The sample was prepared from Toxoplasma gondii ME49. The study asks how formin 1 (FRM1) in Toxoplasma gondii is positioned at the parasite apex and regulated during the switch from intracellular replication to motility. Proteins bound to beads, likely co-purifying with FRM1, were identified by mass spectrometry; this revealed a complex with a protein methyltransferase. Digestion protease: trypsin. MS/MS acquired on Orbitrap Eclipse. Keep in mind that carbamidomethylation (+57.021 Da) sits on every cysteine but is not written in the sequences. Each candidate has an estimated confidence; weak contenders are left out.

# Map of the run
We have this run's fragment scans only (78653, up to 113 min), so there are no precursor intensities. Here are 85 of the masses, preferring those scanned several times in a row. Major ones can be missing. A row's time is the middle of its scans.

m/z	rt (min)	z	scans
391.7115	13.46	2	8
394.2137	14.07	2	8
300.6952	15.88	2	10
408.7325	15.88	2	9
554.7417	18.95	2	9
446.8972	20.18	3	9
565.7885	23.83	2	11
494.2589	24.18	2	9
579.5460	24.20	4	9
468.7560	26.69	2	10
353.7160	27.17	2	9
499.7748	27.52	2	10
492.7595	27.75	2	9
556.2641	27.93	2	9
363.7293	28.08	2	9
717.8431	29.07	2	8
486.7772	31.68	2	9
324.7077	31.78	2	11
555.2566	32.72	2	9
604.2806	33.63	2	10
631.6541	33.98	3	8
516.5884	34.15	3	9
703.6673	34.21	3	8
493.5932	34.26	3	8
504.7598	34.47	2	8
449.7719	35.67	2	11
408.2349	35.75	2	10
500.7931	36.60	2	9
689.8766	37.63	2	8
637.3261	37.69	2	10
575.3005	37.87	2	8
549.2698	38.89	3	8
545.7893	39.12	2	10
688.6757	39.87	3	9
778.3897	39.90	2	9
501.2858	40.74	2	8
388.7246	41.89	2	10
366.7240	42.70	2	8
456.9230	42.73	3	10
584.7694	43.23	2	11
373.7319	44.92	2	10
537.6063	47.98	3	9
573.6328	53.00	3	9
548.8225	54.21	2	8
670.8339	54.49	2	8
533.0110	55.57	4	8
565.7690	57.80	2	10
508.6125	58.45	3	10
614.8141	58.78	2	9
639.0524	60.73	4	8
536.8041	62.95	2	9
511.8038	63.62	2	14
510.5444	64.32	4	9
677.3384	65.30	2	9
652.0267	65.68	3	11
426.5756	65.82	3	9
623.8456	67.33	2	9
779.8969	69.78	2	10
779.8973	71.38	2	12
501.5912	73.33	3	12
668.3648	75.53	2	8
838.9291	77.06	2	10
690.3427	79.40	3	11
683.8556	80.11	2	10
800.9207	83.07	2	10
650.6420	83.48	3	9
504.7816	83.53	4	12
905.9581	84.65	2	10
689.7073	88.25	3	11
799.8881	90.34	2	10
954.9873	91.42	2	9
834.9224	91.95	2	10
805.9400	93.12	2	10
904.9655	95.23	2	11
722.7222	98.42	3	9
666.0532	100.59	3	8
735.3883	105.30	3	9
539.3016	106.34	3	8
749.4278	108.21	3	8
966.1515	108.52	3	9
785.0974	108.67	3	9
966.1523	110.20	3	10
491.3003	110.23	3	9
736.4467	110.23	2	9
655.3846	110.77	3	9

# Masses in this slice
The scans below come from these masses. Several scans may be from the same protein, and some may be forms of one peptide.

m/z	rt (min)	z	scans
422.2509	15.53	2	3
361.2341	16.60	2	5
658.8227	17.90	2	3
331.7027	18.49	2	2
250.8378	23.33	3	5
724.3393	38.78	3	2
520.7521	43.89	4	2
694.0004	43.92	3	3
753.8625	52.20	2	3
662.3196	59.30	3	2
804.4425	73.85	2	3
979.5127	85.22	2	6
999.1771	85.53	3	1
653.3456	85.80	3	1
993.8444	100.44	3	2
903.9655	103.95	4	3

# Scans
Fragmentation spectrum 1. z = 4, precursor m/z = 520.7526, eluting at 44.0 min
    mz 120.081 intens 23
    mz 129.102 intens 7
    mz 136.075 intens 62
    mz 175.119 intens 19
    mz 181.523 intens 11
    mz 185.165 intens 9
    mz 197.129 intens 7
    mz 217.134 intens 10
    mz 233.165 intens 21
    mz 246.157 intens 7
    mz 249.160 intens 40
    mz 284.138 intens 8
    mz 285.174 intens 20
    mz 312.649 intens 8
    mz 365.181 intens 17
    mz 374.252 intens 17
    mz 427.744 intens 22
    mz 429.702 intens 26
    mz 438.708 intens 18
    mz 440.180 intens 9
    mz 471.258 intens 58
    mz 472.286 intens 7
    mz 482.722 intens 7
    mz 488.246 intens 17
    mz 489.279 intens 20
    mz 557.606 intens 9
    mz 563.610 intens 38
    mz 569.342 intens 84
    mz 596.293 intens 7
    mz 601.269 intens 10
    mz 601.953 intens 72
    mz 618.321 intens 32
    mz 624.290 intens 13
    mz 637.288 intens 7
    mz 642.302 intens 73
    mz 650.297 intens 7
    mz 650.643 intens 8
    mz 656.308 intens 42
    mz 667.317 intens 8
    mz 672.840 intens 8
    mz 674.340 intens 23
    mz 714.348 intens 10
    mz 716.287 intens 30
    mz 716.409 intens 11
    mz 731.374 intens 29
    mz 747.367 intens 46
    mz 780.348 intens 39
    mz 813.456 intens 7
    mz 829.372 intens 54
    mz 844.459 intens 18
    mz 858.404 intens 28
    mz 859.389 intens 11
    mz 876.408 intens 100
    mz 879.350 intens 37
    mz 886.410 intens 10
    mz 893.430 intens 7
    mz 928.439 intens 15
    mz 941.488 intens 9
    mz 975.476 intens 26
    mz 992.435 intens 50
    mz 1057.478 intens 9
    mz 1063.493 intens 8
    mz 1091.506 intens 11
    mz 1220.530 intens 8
Peaks accounted for: 175.119 y1 +R, 246.157 y2 +A, 374.252 y3 +K, 489.279 y4 +D, 618.321 y5 +E, 747.367 y6 +E, 876.408 y7 +E, 438.708 y7^2, 975.476 y8 +V, 488.246 y8^2, 563.610 y14^3, 601.953 y15^3 +D, 656.308 y16^3 +Y, 992.435 b8, 667.317 b11^2 +LVE, 365.181 y6-18^2, 858.404 y7-18, 859.389 y7-17, 429.702 y7-18^2, 249.160 a2, 136.075 imm(Y)
Suggested sequence: LYDERGEELVEEEDKAR, confident
Source protein: Chorismate synthase (AROC, O02607)

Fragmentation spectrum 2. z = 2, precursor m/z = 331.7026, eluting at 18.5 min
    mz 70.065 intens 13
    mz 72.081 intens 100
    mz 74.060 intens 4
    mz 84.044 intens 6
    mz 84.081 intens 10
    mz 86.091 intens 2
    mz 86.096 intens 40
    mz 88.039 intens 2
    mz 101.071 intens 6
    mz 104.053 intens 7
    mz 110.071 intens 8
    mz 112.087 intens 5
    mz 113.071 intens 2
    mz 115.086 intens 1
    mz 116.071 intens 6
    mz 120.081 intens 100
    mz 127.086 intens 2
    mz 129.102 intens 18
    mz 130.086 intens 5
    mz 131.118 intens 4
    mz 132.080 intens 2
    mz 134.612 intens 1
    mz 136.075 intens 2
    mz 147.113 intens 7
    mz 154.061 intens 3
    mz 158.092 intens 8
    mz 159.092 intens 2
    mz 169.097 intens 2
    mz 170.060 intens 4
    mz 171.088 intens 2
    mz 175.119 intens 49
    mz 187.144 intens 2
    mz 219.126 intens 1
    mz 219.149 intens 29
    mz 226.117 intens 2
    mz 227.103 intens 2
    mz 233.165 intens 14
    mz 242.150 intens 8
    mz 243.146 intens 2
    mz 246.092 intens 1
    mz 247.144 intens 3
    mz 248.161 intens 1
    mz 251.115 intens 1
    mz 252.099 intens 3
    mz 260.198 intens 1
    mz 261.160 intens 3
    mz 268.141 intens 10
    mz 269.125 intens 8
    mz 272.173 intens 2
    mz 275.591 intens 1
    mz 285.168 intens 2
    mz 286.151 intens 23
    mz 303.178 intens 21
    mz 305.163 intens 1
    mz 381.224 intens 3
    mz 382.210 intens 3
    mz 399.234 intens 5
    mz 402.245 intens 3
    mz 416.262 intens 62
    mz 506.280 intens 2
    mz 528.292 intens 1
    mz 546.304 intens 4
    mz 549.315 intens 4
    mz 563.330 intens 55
Peaks accounted for: -
Suggested sequence: unknown

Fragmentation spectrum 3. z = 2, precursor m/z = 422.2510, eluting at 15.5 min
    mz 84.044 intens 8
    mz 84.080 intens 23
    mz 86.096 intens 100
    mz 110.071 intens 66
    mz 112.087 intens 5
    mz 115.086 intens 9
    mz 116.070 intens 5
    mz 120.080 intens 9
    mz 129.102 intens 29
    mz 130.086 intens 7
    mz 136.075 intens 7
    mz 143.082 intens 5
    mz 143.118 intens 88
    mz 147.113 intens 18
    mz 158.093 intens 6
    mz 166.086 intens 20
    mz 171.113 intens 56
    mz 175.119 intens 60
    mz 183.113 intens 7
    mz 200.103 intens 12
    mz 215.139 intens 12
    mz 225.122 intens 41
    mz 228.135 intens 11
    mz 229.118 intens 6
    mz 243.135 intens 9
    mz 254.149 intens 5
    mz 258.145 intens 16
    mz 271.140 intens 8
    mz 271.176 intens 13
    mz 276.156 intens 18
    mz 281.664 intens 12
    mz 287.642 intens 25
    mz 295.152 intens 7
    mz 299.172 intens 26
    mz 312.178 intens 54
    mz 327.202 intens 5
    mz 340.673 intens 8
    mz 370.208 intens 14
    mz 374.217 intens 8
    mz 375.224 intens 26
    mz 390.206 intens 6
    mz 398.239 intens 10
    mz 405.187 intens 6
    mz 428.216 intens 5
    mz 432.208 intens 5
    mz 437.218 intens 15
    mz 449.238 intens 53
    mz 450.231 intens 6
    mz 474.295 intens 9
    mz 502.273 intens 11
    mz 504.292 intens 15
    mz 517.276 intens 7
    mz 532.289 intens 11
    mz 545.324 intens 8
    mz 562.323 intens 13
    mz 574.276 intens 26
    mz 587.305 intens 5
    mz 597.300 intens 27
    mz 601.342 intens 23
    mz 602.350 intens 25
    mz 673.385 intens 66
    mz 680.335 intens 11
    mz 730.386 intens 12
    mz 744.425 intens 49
Peaks accounted for: 147.113 y1 +K, 276.156 y2 +E, 375.224 y3 +V, 474.295 y4 +V, 545.324 y5 +A, 602.350 y6 +G, 673.385 y7 +A, 744.425 y8 +A, 171.113 b2 +VA, 299.172 b4 +AG, 370.208 b5 +A, 129.102 y1-18, 130.086 y1-17, 258.145 y2-18, 143.118 a2, 271.176 a4, 200.103 int(AAG), 228.135 int(GAV), 271.140 int(AAGA), 327.202 int(GAVV), 84.044 imm(E-18), 84.080 imm(K-17)
Suggested sequence: VAAGAVVEK, confident
Source protein: Chorismate synthase (AROC, O02607)

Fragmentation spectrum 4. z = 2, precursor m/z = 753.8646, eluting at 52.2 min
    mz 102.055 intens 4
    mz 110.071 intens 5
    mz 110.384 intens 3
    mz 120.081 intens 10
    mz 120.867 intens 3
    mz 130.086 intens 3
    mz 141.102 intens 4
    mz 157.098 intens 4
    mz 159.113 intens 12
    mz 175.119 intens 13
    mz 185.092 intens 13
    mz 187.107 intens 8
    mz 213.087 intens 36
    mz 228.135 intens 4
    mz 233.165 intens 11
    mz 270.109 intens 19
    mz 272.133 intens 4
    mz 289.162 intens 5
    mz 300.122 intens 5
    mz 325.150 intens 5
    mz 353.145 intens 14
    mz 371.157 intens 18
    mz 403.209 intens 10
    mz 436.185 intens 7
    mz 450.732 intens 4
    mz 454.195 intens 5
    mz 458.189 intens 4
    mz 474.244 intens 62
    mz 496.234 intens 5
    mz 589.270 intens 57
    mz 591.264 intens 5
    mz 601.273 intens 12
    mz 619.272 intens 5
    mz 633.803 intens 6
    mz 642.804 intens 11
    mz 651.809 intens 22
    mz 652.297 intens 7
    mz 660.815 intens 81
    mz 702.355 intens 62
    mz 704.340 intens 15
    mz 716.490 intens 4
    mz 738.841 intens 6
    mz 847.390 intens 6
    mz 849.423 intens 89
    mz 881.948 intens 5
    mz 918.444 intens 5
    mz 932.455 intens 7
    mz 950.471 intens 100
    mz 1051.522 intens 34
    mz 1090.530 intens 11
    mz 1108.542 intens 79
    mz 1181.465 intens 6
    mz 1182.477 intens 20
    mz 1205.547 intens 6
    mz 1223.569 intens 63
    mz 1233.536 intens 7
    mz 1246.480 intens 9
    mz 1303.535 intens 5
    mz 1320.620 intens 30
Peaks accounted for: 175.119 y1 +R, 289.162 y2 +N, 403.209 y3 +N, 474.244 y4 +A, 589.270 y5 +D, 702.355 y6 +L, 849.423 y7 +F, 950.471 y8 +T, 1051.522 y9 +T, 1108.542 y10 +G, 1223.569 y11 +D, 1320.620 y12 +P, 660.815 y12^2, 187.107 b2 +VS, 272.133 y2-17, 932.455 y8-18, 1090.530 y10-18, 1205.547 y11-18, 651.809 y12-18^2, 652.297 y12-17^2, 159.113 a2, 157.098 int(SP-28), 185.092 int(SP), 213.087 int(PD), 270.109 int(PDG), 300.122 int(SPD), 371.157 int(PDGT), 619.272 int(PDGTTF), 120.081 imm(F)
Suggested sequence: VSPDGTTFLDANNR, confident
Source protein: Chorismate synthase (AROC, O02607)

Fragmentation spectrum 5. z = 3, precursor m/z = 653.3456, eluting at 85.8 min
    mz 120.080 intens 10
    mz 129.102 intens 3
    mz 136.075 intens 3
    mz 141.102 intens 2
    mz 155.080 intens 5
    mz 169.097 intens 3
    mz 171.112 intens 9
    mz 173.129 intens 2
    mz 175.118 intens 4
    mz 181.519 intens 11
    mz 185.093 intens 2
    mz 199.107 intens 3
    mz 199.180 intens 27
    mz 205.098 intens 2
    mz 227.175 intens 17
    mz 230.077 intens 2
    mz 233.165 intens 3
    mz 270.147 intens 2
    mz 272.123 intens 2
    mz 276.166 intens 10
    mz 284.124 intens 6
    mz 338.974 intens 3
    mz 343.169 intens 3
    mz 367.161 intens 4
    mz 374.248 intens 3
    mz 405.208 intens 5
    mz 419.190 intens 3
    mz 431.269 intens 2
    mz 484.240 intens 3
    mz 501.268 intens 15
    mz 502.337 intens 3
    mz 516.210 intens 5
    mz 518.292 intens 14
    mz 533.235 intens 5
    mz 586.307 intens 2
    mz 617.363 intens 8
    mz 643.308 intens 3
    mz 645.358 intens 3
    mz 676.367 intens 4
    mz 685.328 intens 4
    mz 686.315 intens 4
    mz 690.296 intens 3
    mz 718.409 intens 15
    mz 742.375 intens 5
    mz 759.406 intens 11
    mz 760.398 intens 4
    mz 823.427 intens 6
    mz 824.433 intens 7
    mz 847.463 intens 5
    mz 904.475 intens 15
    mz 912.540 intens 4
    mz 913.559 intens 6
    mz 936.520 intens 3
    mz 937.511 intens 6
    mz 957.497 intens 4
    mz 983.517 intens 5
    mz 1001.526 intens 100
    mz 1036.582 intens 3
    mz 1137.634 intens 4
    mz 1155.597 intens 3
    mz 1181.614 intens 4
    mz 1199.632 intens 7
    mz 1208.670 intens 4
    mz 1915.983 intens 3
Peaks accounted for: 175.118 y1 +R, 276.166 y2 +T, 405.208 y3 +E, 518.292 y4 +I, 617.363 y5 +V, 718.409 y6 +T, 847.463 y7 +E, 904.475 y8 +G, 1001.526 y9 +P, 501.268 y9^2, 1199.632 y11 +PT, 227.175 b2 +LL, 374.248 b3 +F, 431.269 b4 +G, 645.358 b6 +VD, 759.406 b7 +N, 957.497 b9 +PT, 983.517 y9-18, 1181.614 y11-18, 742.375 b7-17, 199.180 a2, 155.080 int(PG), 171.112 int(PT-28), 199.107 int(PT), 205.098 int(FG), 230.077 int(DN), 272.123 int(GVD), 284.124 int(PGE), 419.190 int(FGVD), 484.240 int(PGETV), 120.080 imm(F)
Suggested sequence: LLFGVDNPTPGETVIETR, confident
Source protein: Chorismate synthase (AROC, O02607)

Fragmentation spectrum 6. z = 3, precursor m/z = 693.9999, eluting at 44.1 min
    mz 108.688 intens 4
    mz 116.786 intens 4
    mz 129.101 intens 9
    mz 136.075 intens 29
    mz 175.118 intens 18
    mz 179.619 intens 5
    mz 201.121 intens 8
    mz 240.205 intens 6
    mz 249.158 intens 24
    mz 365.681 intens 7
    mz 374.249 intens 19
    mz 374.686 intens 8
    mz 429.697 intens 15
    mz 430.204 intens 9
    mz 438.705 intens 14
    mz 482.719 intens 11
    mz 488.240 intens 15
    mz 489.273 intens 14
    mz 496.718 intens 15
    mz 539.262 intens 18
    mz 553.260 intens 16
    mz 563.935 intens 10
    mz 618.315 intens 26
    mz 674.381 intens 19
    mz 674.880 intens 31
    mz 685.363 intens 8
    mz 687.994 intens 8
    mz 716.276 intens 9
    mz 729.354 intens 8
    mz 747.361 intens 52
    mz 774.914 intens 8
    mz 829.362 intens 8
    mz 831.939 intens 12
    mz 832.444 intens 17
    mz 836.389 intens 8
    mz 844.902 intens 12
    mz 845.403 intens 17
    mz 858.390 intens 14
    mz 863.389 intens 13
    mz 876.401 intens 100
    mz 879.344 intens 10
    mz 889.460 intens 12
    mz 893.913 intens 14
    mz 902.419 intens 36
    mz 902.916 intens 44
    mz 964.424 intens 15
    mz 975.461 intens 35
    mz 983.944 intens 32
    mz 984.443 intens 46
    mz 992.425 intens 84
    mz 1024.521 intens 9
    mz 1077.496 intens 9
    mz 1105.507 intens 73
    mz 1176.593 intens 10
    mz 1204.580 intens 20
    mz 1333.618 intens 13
The same neutral mass as scan 1, in a different charge state and at about the same time. The peaks in common include scan 1's y3, y4, y5, y6, y7, y7^2, y8 and y8^2.
Peaks accounted for: 175.118 y1 +R, 374.249 y3 +KA, 489.273 y4 +D, 618.315 y5 +E, 747.361 y6 +E, 876.401 y7 +E, 438.705 y7^2, 975.461 y8 +V, 488.240 y8^2, 844.902 y14^2, 902.419 y15^2 +D, 983.944 y16^2 +Y, 863.389 b7, 992.425 b8 +E, 496.718 b8^2, 1105.507 b9 +L, 553.260 b9^2, 1204.580 b10 +V, 1333.618 b11 +E, 729.354 y6-18, 858.390 y7-18, 429.697 y7-18^2, 836.389 y14-17^2, 893.913 y15-17^2, 249.158 a2, 687.994 p-18^3, 136.075 imm(Y), 845.403 y14^2 isotope, 902.916 y15^2 isotope, 984.443 y16^2 isotope
Suggested sequence: LYDERGEELVEEEDKAR, confident
Source protein: Chorismate synthase (AROC, O02607)

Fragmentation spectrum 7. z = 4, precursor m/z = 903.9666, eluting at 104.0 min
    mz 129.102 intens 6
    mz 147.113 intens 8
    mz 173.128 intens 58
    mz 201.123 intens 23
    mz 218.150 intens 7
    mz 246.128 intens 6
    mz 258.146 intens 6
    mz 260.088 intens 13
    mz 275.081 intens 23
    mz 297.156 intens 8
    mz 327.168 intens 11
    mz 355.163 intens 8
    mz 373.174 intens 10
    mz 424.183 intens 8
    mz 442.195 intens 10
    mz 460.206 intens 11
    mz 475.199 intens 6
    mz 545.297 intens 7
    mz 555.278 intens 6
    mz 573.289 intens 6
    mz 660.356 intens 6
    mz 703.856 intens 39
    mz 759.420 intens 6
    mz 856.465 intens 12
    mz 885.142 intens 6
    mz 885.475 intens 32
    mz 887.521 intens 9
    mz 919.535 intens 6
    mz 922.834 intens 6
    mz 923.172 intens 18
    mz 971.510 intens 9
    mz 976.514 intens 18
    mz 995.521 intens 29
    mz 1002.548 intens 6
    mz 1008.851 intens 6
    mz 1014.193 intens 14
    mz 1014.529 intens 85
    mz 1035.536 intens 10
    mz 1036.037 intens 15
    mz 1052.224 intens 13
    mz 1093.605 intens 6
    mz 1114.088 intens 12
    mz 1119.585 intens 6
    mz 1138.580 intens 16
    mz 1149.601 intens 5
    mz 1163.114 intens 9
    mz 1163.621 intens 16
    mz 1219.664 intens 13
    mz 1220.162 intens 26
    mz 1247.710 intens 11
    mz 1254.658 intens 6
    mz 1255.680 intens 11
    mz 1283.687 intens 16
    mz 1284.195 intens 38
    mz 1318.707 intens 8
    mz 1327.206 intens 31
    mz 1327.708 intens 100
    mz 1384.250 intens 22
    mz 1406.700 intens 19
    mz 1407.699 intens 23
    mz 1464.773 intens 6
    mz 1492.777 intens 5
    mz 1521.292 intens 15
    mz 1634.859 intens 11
Peaks accounted for: 147.113 y1 +K, 218.150 y2 +A, 660.356 y6, 759.420 y7 +V, 887.521 y8 +K, 1002.548 y9 +D, 1149.601 y10 +F, 1406.700 y12 +PC, 703.856 y12^2, 1035.536 y19^2, 1163.114 y21^2 +VR, 1219.664 y22^2 +I, 1283.687 y24^2 +GA, 1327.206 y25^2 +S, 885.142 y25^3, 922.834 y26^3 +I, 1014.193 y29^3 +GGC, 201.123 b2 +SL, 258.146 b3 +G, 373.174 b4 +D, 460.206 b5 +S, 573.289 b6 +I, 129.102 y1-18, 1318.707 y25-17^2, 355.163 b4-18, 442.195 b5-18, 555.278 b6-18, 173.128 a2, 545.297 a6, 260.088 int(GDS), 275.081 int(GGC), 923.172 y26^3 isotope, 1036.037 y19^2 isotope, 1163.621 y21^2 isotope, 1220.162 y22^2 isotope, 1284.195 y24^2 isotope, 1407.699 y12 isotope
Suggested sequence: SLGDSIGGCISGAIVRPPLGLGEPCFDKVEAELAK, confident
Source protein: Chorismate synthase (AROC, O02607)

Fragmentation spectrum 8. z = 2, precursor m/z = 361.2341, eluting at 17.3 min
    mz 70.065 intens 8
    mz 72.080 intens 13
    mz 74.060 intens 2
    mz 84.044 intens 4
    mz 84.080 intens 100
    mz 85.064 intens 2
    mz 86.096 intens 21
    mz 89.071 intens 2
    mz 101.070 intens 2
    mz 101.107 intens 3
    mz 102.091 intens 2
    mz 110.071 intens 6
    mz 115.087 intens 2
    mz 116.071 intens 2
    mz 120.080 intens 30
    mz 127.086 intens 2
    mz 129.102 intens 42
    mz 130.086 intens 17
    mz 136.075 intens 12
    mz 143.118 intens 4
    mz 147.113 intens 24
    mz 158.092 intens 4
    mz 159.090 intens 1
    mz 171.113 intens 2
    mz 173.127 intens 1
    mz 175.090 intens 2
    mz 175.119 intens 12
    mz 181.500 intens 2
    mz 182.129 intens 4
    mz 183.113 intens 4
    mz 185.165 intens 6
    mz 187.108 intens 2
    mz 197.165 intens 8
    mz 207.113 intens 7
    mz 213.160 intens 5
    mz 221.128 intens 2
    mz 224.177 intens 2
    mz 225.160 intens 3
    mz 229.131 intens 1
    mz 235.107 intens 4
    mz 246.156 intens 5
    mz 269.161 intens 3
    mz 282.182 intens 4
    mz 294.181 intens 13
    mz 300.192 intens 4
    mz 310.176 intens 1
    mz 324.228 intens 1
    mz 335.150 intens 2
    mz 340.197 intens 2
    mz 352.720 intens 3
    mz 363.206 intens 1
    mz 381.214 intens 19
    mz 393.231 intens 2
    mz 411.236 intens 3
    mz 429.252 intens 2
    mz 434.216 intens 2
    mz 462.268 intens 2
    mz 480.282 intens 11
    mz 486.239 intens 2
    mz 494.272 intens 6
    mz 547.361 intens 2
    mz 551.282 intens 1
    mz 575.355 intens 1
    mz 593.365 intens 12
Peaks accounted for: -
Suggested sequence: unassigned

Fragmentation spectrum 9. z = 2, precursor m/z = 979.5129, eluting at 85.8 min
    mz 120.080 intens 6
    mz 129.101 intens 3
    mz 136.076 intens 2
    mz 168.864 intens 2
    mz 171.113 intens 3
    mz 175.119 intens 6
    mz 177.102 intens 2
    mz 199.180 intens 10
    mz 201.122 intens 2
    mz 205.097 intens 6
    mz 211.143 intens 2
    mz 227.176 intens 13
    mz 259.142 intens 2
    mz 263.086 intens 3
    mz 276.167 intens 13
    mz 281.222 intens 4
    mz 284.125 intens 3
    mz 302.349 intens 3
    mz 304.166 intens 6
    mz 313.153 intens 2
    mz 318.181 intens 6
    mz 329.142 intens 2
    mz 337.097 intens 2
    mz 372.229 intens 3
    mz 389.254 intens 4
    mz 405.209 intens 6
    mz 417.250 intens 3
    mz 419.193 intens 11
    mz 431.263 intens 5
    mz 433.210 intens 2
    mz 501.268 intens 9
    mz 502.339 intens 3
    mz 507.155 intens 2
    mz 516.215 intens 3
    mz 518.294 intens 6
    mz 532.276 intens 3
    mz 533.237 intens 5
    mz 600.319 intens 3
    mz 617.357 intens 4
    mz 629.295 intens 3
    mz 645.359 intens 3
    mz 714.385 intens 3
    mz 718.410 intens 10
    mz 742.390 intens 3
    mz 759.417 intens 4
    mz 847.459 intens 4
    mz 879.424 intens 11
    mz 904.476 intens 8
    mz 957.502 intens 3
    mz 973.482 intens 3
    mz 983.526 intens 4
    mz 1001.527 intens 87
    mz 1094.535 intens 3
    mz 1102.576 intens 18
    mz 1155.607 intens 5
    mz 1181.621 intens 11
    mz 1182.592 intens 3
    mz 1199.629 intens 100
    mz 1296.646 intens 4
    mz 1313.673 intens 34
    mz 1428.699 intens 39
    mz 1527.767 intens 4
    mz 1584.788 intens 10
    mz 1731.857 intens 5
Same neutral mass as scan 5, in a different charge state and at about the same time. Recurring here: that scan's y4, y5, y6, y7, y8, y9, y9^2 and y11.
Peaks accounted for: 175.119 y1 +R, 276.167 y2 +T, 405.209 y3 +E, 518.294 y4 +I, 617.357 y5 +V, 718.410 y6 +T, 847.459 y7 +E, 904.476 y8 +G, 1001.527 y9 +P, 501.268 y9^2, 1102.576 y10 +T, 1199.629 y11 +P, 600.319 y11^2, 1313.673 y12 +N, 1428.699 y13 +D, 1527.767 y14 +V, 1584.788 y15 +G, 1731.857 y16 +F, 227.176 b2 +LL, 431.263 b4 +FG, 645.359 b6 +VD, 957.502 b9 +NPT, 259.142 y2-17, 1181.621 y11-18, 1182.592 y11-17, 1296.646 y12-17, 199.180 a2, 177.102 int(FG-28), 201.122 int(TV), 205.097 int(FG), 284.125 int(PGE), 304.166 int(FGV), 313.153 int(NPT), 318.181 int(LFG), 417.250 int(LFGV), 419.193 int(FGVD), 120.080 imm(F)
Suggested sequence: LLFGVDNPTPGETVIETR, confident
Source protein: Chorismate synthase (AROC, O02607)

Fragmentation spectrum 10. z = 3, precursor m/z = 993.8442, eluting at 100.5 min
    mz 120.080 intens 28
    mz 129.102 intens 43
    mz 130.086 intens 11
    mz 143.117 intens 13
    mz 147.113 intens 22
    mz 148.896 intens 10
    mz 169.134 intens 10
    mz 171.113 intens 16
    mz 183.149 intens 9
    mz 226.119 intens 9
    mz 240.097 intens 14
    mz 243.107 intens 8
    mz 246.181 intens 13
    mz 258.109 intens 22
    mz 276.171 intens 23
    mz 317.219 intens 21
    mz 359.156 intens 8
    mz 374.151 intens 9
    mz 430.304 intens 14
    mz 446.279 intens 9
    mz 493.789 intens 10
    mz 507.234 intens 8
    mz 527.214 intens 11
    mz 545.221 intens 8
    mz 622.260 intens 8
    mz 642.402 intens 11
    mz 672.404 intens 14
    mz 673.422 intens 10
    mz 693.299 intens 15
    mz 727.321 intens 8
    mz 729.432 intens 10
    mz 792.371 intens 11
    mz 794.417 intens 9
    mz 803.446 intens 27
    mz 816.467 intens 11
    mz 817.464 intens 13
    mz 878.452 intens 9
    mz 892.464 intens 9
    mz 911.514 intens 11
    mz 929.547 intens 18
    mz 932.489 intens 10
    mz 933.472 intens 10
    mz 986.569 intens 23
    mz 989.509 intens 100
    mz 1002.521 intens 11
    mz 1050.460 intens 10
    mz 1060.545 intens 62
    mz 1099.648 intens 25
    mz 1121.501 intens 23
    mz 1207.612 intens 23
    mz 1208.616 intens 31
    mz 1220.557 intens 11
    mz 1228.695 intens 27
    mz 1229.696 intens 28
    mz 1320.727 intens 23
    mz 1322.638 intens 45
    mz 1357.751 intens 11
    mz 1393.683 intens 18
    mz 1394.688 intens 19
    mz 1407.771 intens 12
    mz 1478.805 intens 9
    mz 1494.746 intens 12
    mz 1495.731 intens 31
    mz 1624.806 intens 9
Peaks accounted for: 147.113 y1 +K, 246.181 y2 +V, 317.219 y3 +A, 430.304 y4 +L, 672.404 y6 +NQ, 803.446 y7 +M, 932.489 y8 +E, 989.509 y9 +G, 1060.545 y10 +A, 1207.612 y11 +F, 1322.638 y12 +D, 1393.683 y13 +A, 1494.746 y14 +T, 171.113 b2 +VA, 446.279 b4 +FK, 642.402 b6 +PV, 729.432 b7 +S, 816.467 b8 +S, 929.547 b9 +I, 986.569 b10 +G, 493.789 b10^2, 1099.648 b11 +L, 1228.695 b12 +E, 129.102 y1-18, 130.086 y1-17, 878.452 b17-17^2, 143.117 a2, 240.097 int(EQ-18), 243.107 int(NQ), 258.109 int(EQ), 276.171 int(FK), 359.156 int(QET), 374.151 int(MNQ), 120.080 imm(F), 1208.616 y11 isotope, 1229.696 b12 isotope, 1394.688 y13 isotope
Suggested sequence: VAFKPVSSIGLEQETADFAGEMNQLAVK, confident
Source protein: Chorismate synthase (AROC, O02607)

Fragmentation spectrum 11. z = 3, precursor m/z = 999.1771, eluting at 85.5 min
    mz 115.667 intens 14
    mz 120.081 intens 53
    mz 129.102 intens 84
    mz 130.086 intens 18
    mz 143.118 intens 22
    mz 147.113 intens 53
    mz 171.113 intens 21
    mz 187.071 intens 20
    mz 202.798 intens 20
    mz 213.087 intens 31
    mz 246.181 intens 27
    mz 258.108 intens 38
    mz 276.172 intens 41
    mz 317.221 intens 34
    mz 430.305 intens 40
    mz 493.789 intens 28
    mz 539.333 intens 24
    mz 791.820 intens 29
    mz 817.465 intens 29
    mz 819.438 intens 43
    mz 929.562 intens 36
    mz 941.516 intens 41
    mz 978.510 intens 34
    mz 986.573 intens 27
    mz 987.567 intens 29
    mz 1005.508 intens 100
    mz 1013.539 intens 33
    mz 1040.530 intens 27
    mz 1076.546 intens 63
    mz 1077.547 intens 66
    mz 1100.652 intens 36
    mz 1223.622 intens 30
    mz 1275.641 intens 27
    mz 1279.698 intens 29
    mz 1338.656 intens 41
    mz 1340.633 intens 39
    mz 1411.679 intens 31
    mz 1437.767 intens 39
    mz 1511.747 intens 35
Against scan 10, the neutral mass is about 16.00 Da heavier. The peaks in common include scan 10's b2, b9, b10, b10^2, y1, y2, y3 and y4. Moved by the same mass: that scan's y7 to 819.438, y9 to 1005.508, y10 to 1076.546, y11 to 1223.622, y12 to 1338.656.
Peaks accounted for: 147.113 y1 +K, 246.181 y2 +V, 317.221 y3 +A, 430.305 y4 +L, 819.438 y7 +M(ox)NQ, 1005.508 y9 +GE, 1076.546 y10 +A, 1223.622 y11 +F, 1338.656 y12 +D, 1275.641 y24^2, 171.113 b2 +VA, 929.562 b9, 986.573 b10 +G, 493.789 b10^2, 129.102 y1-18, 130.086 y1-17, 941.516 y9-64, 143.118 a2, 187.071 int(AD), 258.108 int(EQ), 276.172 int(FK), 120.081 imm(F), 1077.547 y10 isotope
Suggested sequence: VAFKPVSSIGLEQETADFAGEM(ox)NQLAVK, fairly confident
Source protein: Chorismate synthase (AROC, O02607)

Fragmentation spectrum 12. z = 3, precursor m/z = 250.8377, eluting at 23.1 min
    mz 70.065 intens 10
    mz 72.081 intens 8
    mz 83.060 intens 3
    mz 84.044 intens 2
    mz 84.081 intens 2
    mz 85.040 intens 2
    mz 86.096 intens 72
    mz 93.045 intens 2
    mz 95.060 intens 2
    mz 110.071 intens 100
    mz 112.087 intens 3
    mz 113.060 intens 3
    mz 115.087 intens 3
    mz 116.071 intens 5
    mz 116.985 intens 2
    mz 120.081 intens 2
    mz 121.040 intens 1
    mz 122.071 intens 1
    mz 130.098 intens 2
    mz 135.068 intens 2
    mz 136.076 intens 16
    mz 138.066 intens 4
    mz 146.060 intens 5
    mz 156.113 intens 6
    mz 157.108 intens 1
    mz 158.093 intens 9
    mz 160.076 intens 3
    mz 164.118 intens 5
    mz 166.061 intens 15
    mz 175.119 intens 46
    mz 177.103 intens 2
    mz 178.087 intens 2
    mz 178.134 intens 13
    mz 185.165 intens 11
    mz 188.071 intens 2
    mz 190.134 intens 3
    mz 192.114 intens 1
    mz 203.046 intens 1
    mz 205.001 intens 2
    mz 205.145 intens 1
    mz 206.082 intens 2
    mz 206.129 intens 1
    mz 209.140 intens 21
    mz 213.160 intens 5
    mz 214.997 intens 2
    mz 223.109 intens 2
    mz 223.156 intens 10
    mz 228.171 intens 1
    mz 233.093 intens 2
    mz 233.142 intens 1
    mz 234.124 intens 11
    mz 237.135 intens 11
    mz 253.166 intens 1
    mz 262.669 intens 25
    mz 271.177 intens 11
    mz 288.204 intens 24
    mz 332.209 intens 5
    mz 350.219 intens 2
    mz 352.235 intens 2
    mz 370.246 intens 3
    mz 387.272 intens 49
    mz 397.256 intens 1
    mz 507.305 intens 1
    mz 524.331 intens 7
Peaks accounted for: -
Suggested sequence: not identified

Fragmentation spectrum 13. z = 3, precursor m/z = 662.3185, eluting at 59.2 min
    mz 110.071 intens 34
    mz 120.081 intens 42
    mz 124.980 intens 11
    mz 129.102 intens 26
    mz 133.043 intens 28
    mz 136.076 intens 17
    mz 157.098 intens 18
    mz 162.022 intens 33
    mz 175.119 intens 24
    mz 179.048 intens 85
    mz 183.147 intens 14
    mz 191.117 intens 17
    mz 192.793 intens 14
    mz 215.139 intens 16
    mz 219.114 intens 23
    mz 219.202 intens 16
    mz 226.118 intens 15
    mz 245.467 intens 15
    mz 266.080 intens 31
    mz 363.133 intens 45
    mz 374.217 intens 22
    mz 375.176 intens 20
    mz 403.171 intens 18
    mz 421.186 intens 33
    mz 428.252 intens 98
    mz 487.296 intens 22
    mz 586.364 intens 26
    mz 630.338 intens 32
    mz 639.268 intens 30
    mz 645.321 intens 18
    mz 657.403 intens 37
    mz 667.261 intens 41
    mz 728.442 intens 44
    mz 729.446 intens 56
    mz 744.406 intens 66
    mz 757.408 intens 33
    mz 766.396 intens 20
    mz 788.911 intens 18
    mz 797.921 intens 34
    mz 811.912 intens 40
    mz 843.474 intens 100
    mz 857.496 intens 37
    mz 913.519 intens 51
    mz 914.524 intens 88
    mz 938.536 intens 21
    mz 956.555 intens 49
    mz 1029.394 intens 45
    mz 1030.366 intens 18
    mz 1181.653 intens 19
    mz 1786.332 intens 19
Peaks accounted for: 179.048 y1 +C, 266.080 y2 +S, 363.133 y3 +P, 1029.394 y9, 421.186 b4, 744.406 b7 +PLL, 843.474 b8 +V, 956.555 b9 +L, 1181.653 b11 +PQ, 811.912 b15^2, 403.171 b4-18, 938.536 b9-18, 667.261 int(PQHSGC), 110.071 imm(H), 133.043 imm(C(cam))
Suggested sequence: EGPHPLLVLPQHSGCPSC, fairly confident
Source protein: Chorismate synthase (AROC, O02607)
Probable second peptide in the scan: FDM(ox)GGAAAVLGAAR, 2+, precursor 661.83. Ions: 175.119 y1, 374.217 y4, 487.296 y5, 586.364 y6, 657.403 y7, 728.442 y8, 913.519 y11

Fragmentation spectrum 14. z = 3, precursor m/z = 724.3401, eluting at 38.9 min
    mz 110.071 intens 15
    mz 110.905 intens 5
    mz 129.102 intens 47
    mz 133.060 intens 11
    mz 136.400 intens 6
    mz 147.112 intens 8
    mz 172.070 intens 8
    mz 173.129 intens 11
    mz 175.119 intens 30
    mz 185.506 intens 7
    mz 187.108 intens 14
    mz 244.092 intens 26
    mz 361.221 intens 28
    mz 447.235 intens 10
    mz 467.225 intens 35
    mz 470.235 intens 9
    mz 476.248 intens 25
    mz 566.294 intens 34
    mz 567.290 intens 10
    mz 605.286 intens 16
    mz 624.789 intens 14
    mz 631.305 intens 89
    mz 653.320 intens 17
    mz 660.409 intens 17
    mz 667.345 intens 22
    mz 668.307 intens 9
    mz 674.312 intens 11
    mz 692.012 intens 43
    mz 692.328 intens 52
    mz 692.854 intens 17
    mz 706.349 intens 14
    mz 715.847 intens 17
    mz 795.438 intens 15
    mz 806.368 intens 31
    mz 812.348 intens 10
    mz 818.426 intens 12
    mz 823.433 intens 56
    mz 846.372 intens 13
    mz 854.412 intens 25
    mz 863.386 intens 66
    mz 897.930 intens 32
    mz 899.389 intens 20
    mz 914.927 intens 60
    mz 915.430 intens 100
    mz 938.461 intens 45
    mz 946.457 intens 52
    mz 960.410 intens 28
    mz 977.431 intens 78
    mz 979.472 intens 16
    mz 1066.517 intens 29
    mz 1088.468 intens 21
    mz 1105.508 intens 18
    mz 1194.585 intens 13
Peaks accounted for: 175.119 y1 +R, 361.221 y3 +SV, 476.248 y4 +D, 605.286 y5 +E, 692.328 y6 +S, 806.368 y7 +N, 863.386 y8 +G, 977.431 y9 +N, 1105.508 y10 +Q, 467.225 b4, 566.294 b5 +V, 667.345 b6 +T, 823.433 b8 +GV, 938.461 b9 +D, 1066.517 b10 +Q, 1194.585 b11 +Q, 674.312 y6-18, 846.372 y8-17, 960.410 y9-17, 1088.468 y10-17, 706.349 b7-18, 795.438 a8, 172.070 int(NG), 187.108 int(SV), 244.092 int(DQ), 110.071 imm(H)
Suggested sequence: DTLHVTGVDQQNGNSEDSVR, confident
Source protein: Chorismate synthase (AROC, O02607)

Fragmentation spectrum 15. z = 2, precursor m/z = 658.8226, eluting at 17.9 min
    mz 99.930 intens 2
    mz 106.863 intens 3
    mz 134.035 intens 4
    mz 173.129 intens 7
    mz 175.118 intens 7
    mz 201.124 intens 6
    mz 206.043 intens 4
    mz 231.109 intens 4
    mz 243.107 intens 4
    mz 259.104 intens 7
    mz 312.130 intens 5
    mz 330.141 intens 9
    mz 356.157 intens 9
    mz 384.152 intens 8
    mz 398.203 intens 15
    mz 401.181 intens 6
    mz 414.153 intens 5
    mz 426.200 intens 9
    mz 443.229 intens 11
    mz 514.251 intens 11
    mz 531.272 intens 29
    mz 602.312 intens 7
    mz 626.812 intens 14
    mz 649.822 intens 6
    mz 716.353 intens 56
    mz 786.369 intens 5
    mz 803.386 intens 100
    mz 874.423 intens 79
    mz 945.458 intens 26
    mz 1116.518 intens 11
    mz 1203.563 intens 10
Peaks accounted for: 175.118 y1 +R, 531.272 y4 +PVC, 602.312 y5 +A, 716.353 y7 +GG, 803.386 y8 +S, 874.423 y9 +A, 945.458 y10 +A, 1116.518 y12 +GN, 1203.563 y13 +S, 201.124 b2 +LS, 443.229 b5 +GNA, 786.369 b10, 514.251 y4-17, 426.200 b5-17, 173.129 a2, 649.822 p-18^2, 259.104 int(SGN), 330.141 int(SGNA)
Suggested sequence: LSGNAASGGAPVCR, confident
Source protein: Chorismate synthase (AROC, O02607)

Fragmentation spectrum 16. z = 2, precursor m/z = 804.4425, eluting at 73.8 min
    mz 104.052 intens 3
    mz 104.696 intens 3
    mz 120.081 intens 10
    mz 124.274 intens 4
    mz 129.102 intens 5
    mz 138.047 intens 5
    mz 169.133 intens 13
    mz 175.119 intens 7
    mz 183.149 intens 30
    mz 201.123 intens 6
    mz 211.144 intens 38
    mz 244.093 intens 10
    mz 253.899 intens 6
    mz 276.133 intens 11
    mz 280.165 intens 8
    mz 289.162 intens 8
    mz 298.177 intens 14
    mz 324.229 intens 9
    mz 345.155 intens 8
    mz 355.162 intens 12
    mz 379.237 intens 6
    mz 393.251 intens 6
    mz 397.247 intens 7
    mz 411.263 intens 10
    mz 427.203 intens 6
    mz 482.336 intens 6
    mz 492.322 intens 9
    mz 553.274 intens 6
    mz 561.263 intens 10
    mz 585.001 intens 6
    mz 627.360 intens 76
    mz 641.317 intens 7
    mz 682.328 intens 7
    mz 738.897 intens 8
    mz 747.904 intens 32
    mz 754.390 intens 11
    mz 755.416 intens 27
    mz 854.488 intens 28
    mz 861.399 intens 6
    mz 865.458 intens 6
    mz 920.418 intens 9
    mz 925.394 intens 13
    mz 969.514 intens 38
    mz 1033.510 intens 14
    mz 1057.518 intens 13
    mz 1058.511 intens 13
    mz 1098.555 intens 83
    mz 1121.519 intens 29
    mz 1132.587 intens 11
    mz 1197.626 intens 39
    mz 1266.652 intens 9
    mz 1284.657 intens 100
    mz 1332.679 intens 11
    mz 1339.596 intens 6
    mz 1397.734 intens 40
Peaks accounted for: 175.119 y1 +R, 289.162 y2 +N, 627.360 y5 +PQL, 755.416 y6 +Q, 854.488 y7 +V, 969.514 y8 +D, 1098.555 y9 +E, 1197.626 y10 +V, 1284.657 y11 +S, 1397.734 y12 +L, 747.904 y13^2 +P, 211.144 b2 +LP, 324.229 b3 +L, 411.263 b4 +S, 1266.652 y11-18, 738.897 y13-18^2, 393.251 b4-18, 492.322 b5-18, 183.149 a2, 201.123 int(LS), 280.165 int(PLS-18), 298.177 int(PLS), 397.247 int(PLSV), 641.317 int(PLSVED)
Suggested sequence: LPLSVEDVQPQLNR, confident
Source protein: Chorismate synthase (AROC, O02607)

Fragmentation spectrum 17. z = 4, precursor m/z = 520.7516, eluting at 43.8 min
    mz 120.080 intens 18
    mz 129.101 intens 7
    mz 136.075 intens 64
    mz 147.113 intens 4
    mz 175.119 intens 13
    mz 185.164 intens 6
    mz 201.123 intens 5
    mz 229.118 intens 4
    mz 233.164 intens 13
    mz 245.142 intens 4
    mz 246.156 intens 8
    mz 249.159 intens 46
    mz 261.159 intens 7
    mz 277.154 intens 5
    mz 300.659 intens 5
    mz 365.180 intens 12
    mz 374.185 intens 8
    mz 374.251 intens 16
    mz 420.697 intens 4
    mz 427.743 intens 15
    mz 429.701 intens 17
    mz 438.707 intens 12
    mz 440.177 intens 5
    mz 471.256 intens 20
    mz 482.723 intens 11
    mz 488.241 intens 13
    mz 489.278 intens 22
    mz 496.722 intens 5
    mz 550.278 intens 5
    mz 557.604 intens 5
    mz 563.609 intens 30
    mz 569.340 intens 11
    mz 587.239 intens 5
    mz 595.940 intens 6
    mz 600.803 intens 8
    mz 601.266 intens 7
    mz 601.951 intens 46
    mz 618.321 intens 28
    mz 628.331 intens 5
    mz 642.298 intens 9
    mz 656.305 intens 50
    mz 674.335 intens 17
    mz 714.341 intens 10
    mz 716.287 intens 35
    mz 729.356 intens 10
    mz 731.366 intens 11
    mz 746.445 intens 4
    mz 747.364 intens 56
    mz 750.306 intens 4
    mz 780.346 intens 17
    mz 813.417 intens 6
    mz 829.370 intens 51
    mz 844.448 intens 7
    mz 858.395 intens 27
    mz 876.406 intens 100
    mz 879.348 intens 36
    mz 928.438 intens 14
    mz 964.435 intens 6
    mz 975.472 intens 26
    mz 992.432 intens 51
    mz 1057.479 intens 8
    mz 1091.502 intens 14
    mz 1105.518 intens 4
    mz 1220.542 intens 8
The same neutral mass as scan 6, at another charge and at about the same time. Shared peaks include that scan's y3, y4, y5, y6, y7, y7^2, y8 and y8^2.
Peaks accounted for: 175.119 y1 +R, 246.156 y2 +A, 374.251 y3 +K, 489.278 y4 +D, 245.142 y4^2, 618.321 y5 +E, 747.364 y6 +E, 374.185 y6^2, 876.406 y7 +E, 438.707 y7^2, 975.472 y8 +V, 488.241 y8^2, 563.609 y14^3, 601.951 y15^3 +D, 656.305 y16^3 +Y, 277.154 b2 +LY, 992.432 b8, 496.722 b8^2, 1105.518 b9 +L, 300.659 y5-18^2, 729.356 y6-18, 365.180 y6-18^2, 858.395 y7-18, 429.701 y7-18^2, 249.159 a2, 964.435 a8, 201.123 int(VE-28), 229.118 int(VE), 136.075 imm(Y)
Suggested sequence: LYDERGEELVEEEDKAR, confident
Source protein: Chorismate synthase (AROC, O02607)

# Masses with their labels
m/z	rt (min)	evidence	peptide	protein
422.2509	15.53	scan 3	VAAGAVVEK	AROC
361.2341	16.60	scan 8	not assigned	-
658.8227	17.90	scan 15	LSGNAASGGAPVCR	AROC
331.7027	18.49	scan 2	not assigned	-
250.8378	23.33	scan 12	not assigned	-
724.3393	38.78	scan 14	DTLHVTGVDQQNGNSEDSVR	AROC
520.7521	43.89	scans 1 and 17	LYDERGEELVEEEDKAR	AROC
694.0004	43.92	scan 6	LYDERGEELVEEEDKAR	AROC
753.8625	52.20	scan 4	VSPDGTTFLDANNR	AROC
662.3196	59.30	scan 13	EGPHPLLVLPQHSGCPSC	AROC
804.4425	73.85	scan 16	LPLSVEDVQPQLNR	AROC
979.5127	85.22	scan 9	LLFGVDNPTPGETVIETR	AROC
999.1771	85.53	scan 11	VAFKPVSSIGLEQETADFAGEM(ox)NQLAVK	AROC
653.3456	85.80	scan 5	LLFGVDNPTPGETVIETR	AROC
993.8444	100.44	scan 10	VAFKPVSSIGLEQETADFAGEMNQLAVK	AROC
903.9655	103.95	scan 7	SLGDSIGGCISGAIVRPPLGLGEPCFDKVEAELAK	AROC

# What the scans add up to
- Scans 1, 3, 4, 5, 6, 7, 9, 10, 11, 13, 14, 15, 16 and 17: 10 peptides of Chorismate synthase (AROC, O02607). These scans cover residues 32-45, 133-141, 189-219, 222-239, 258-292, 381-400, 412-425, 458-485 and 519-536 of its 536 residues.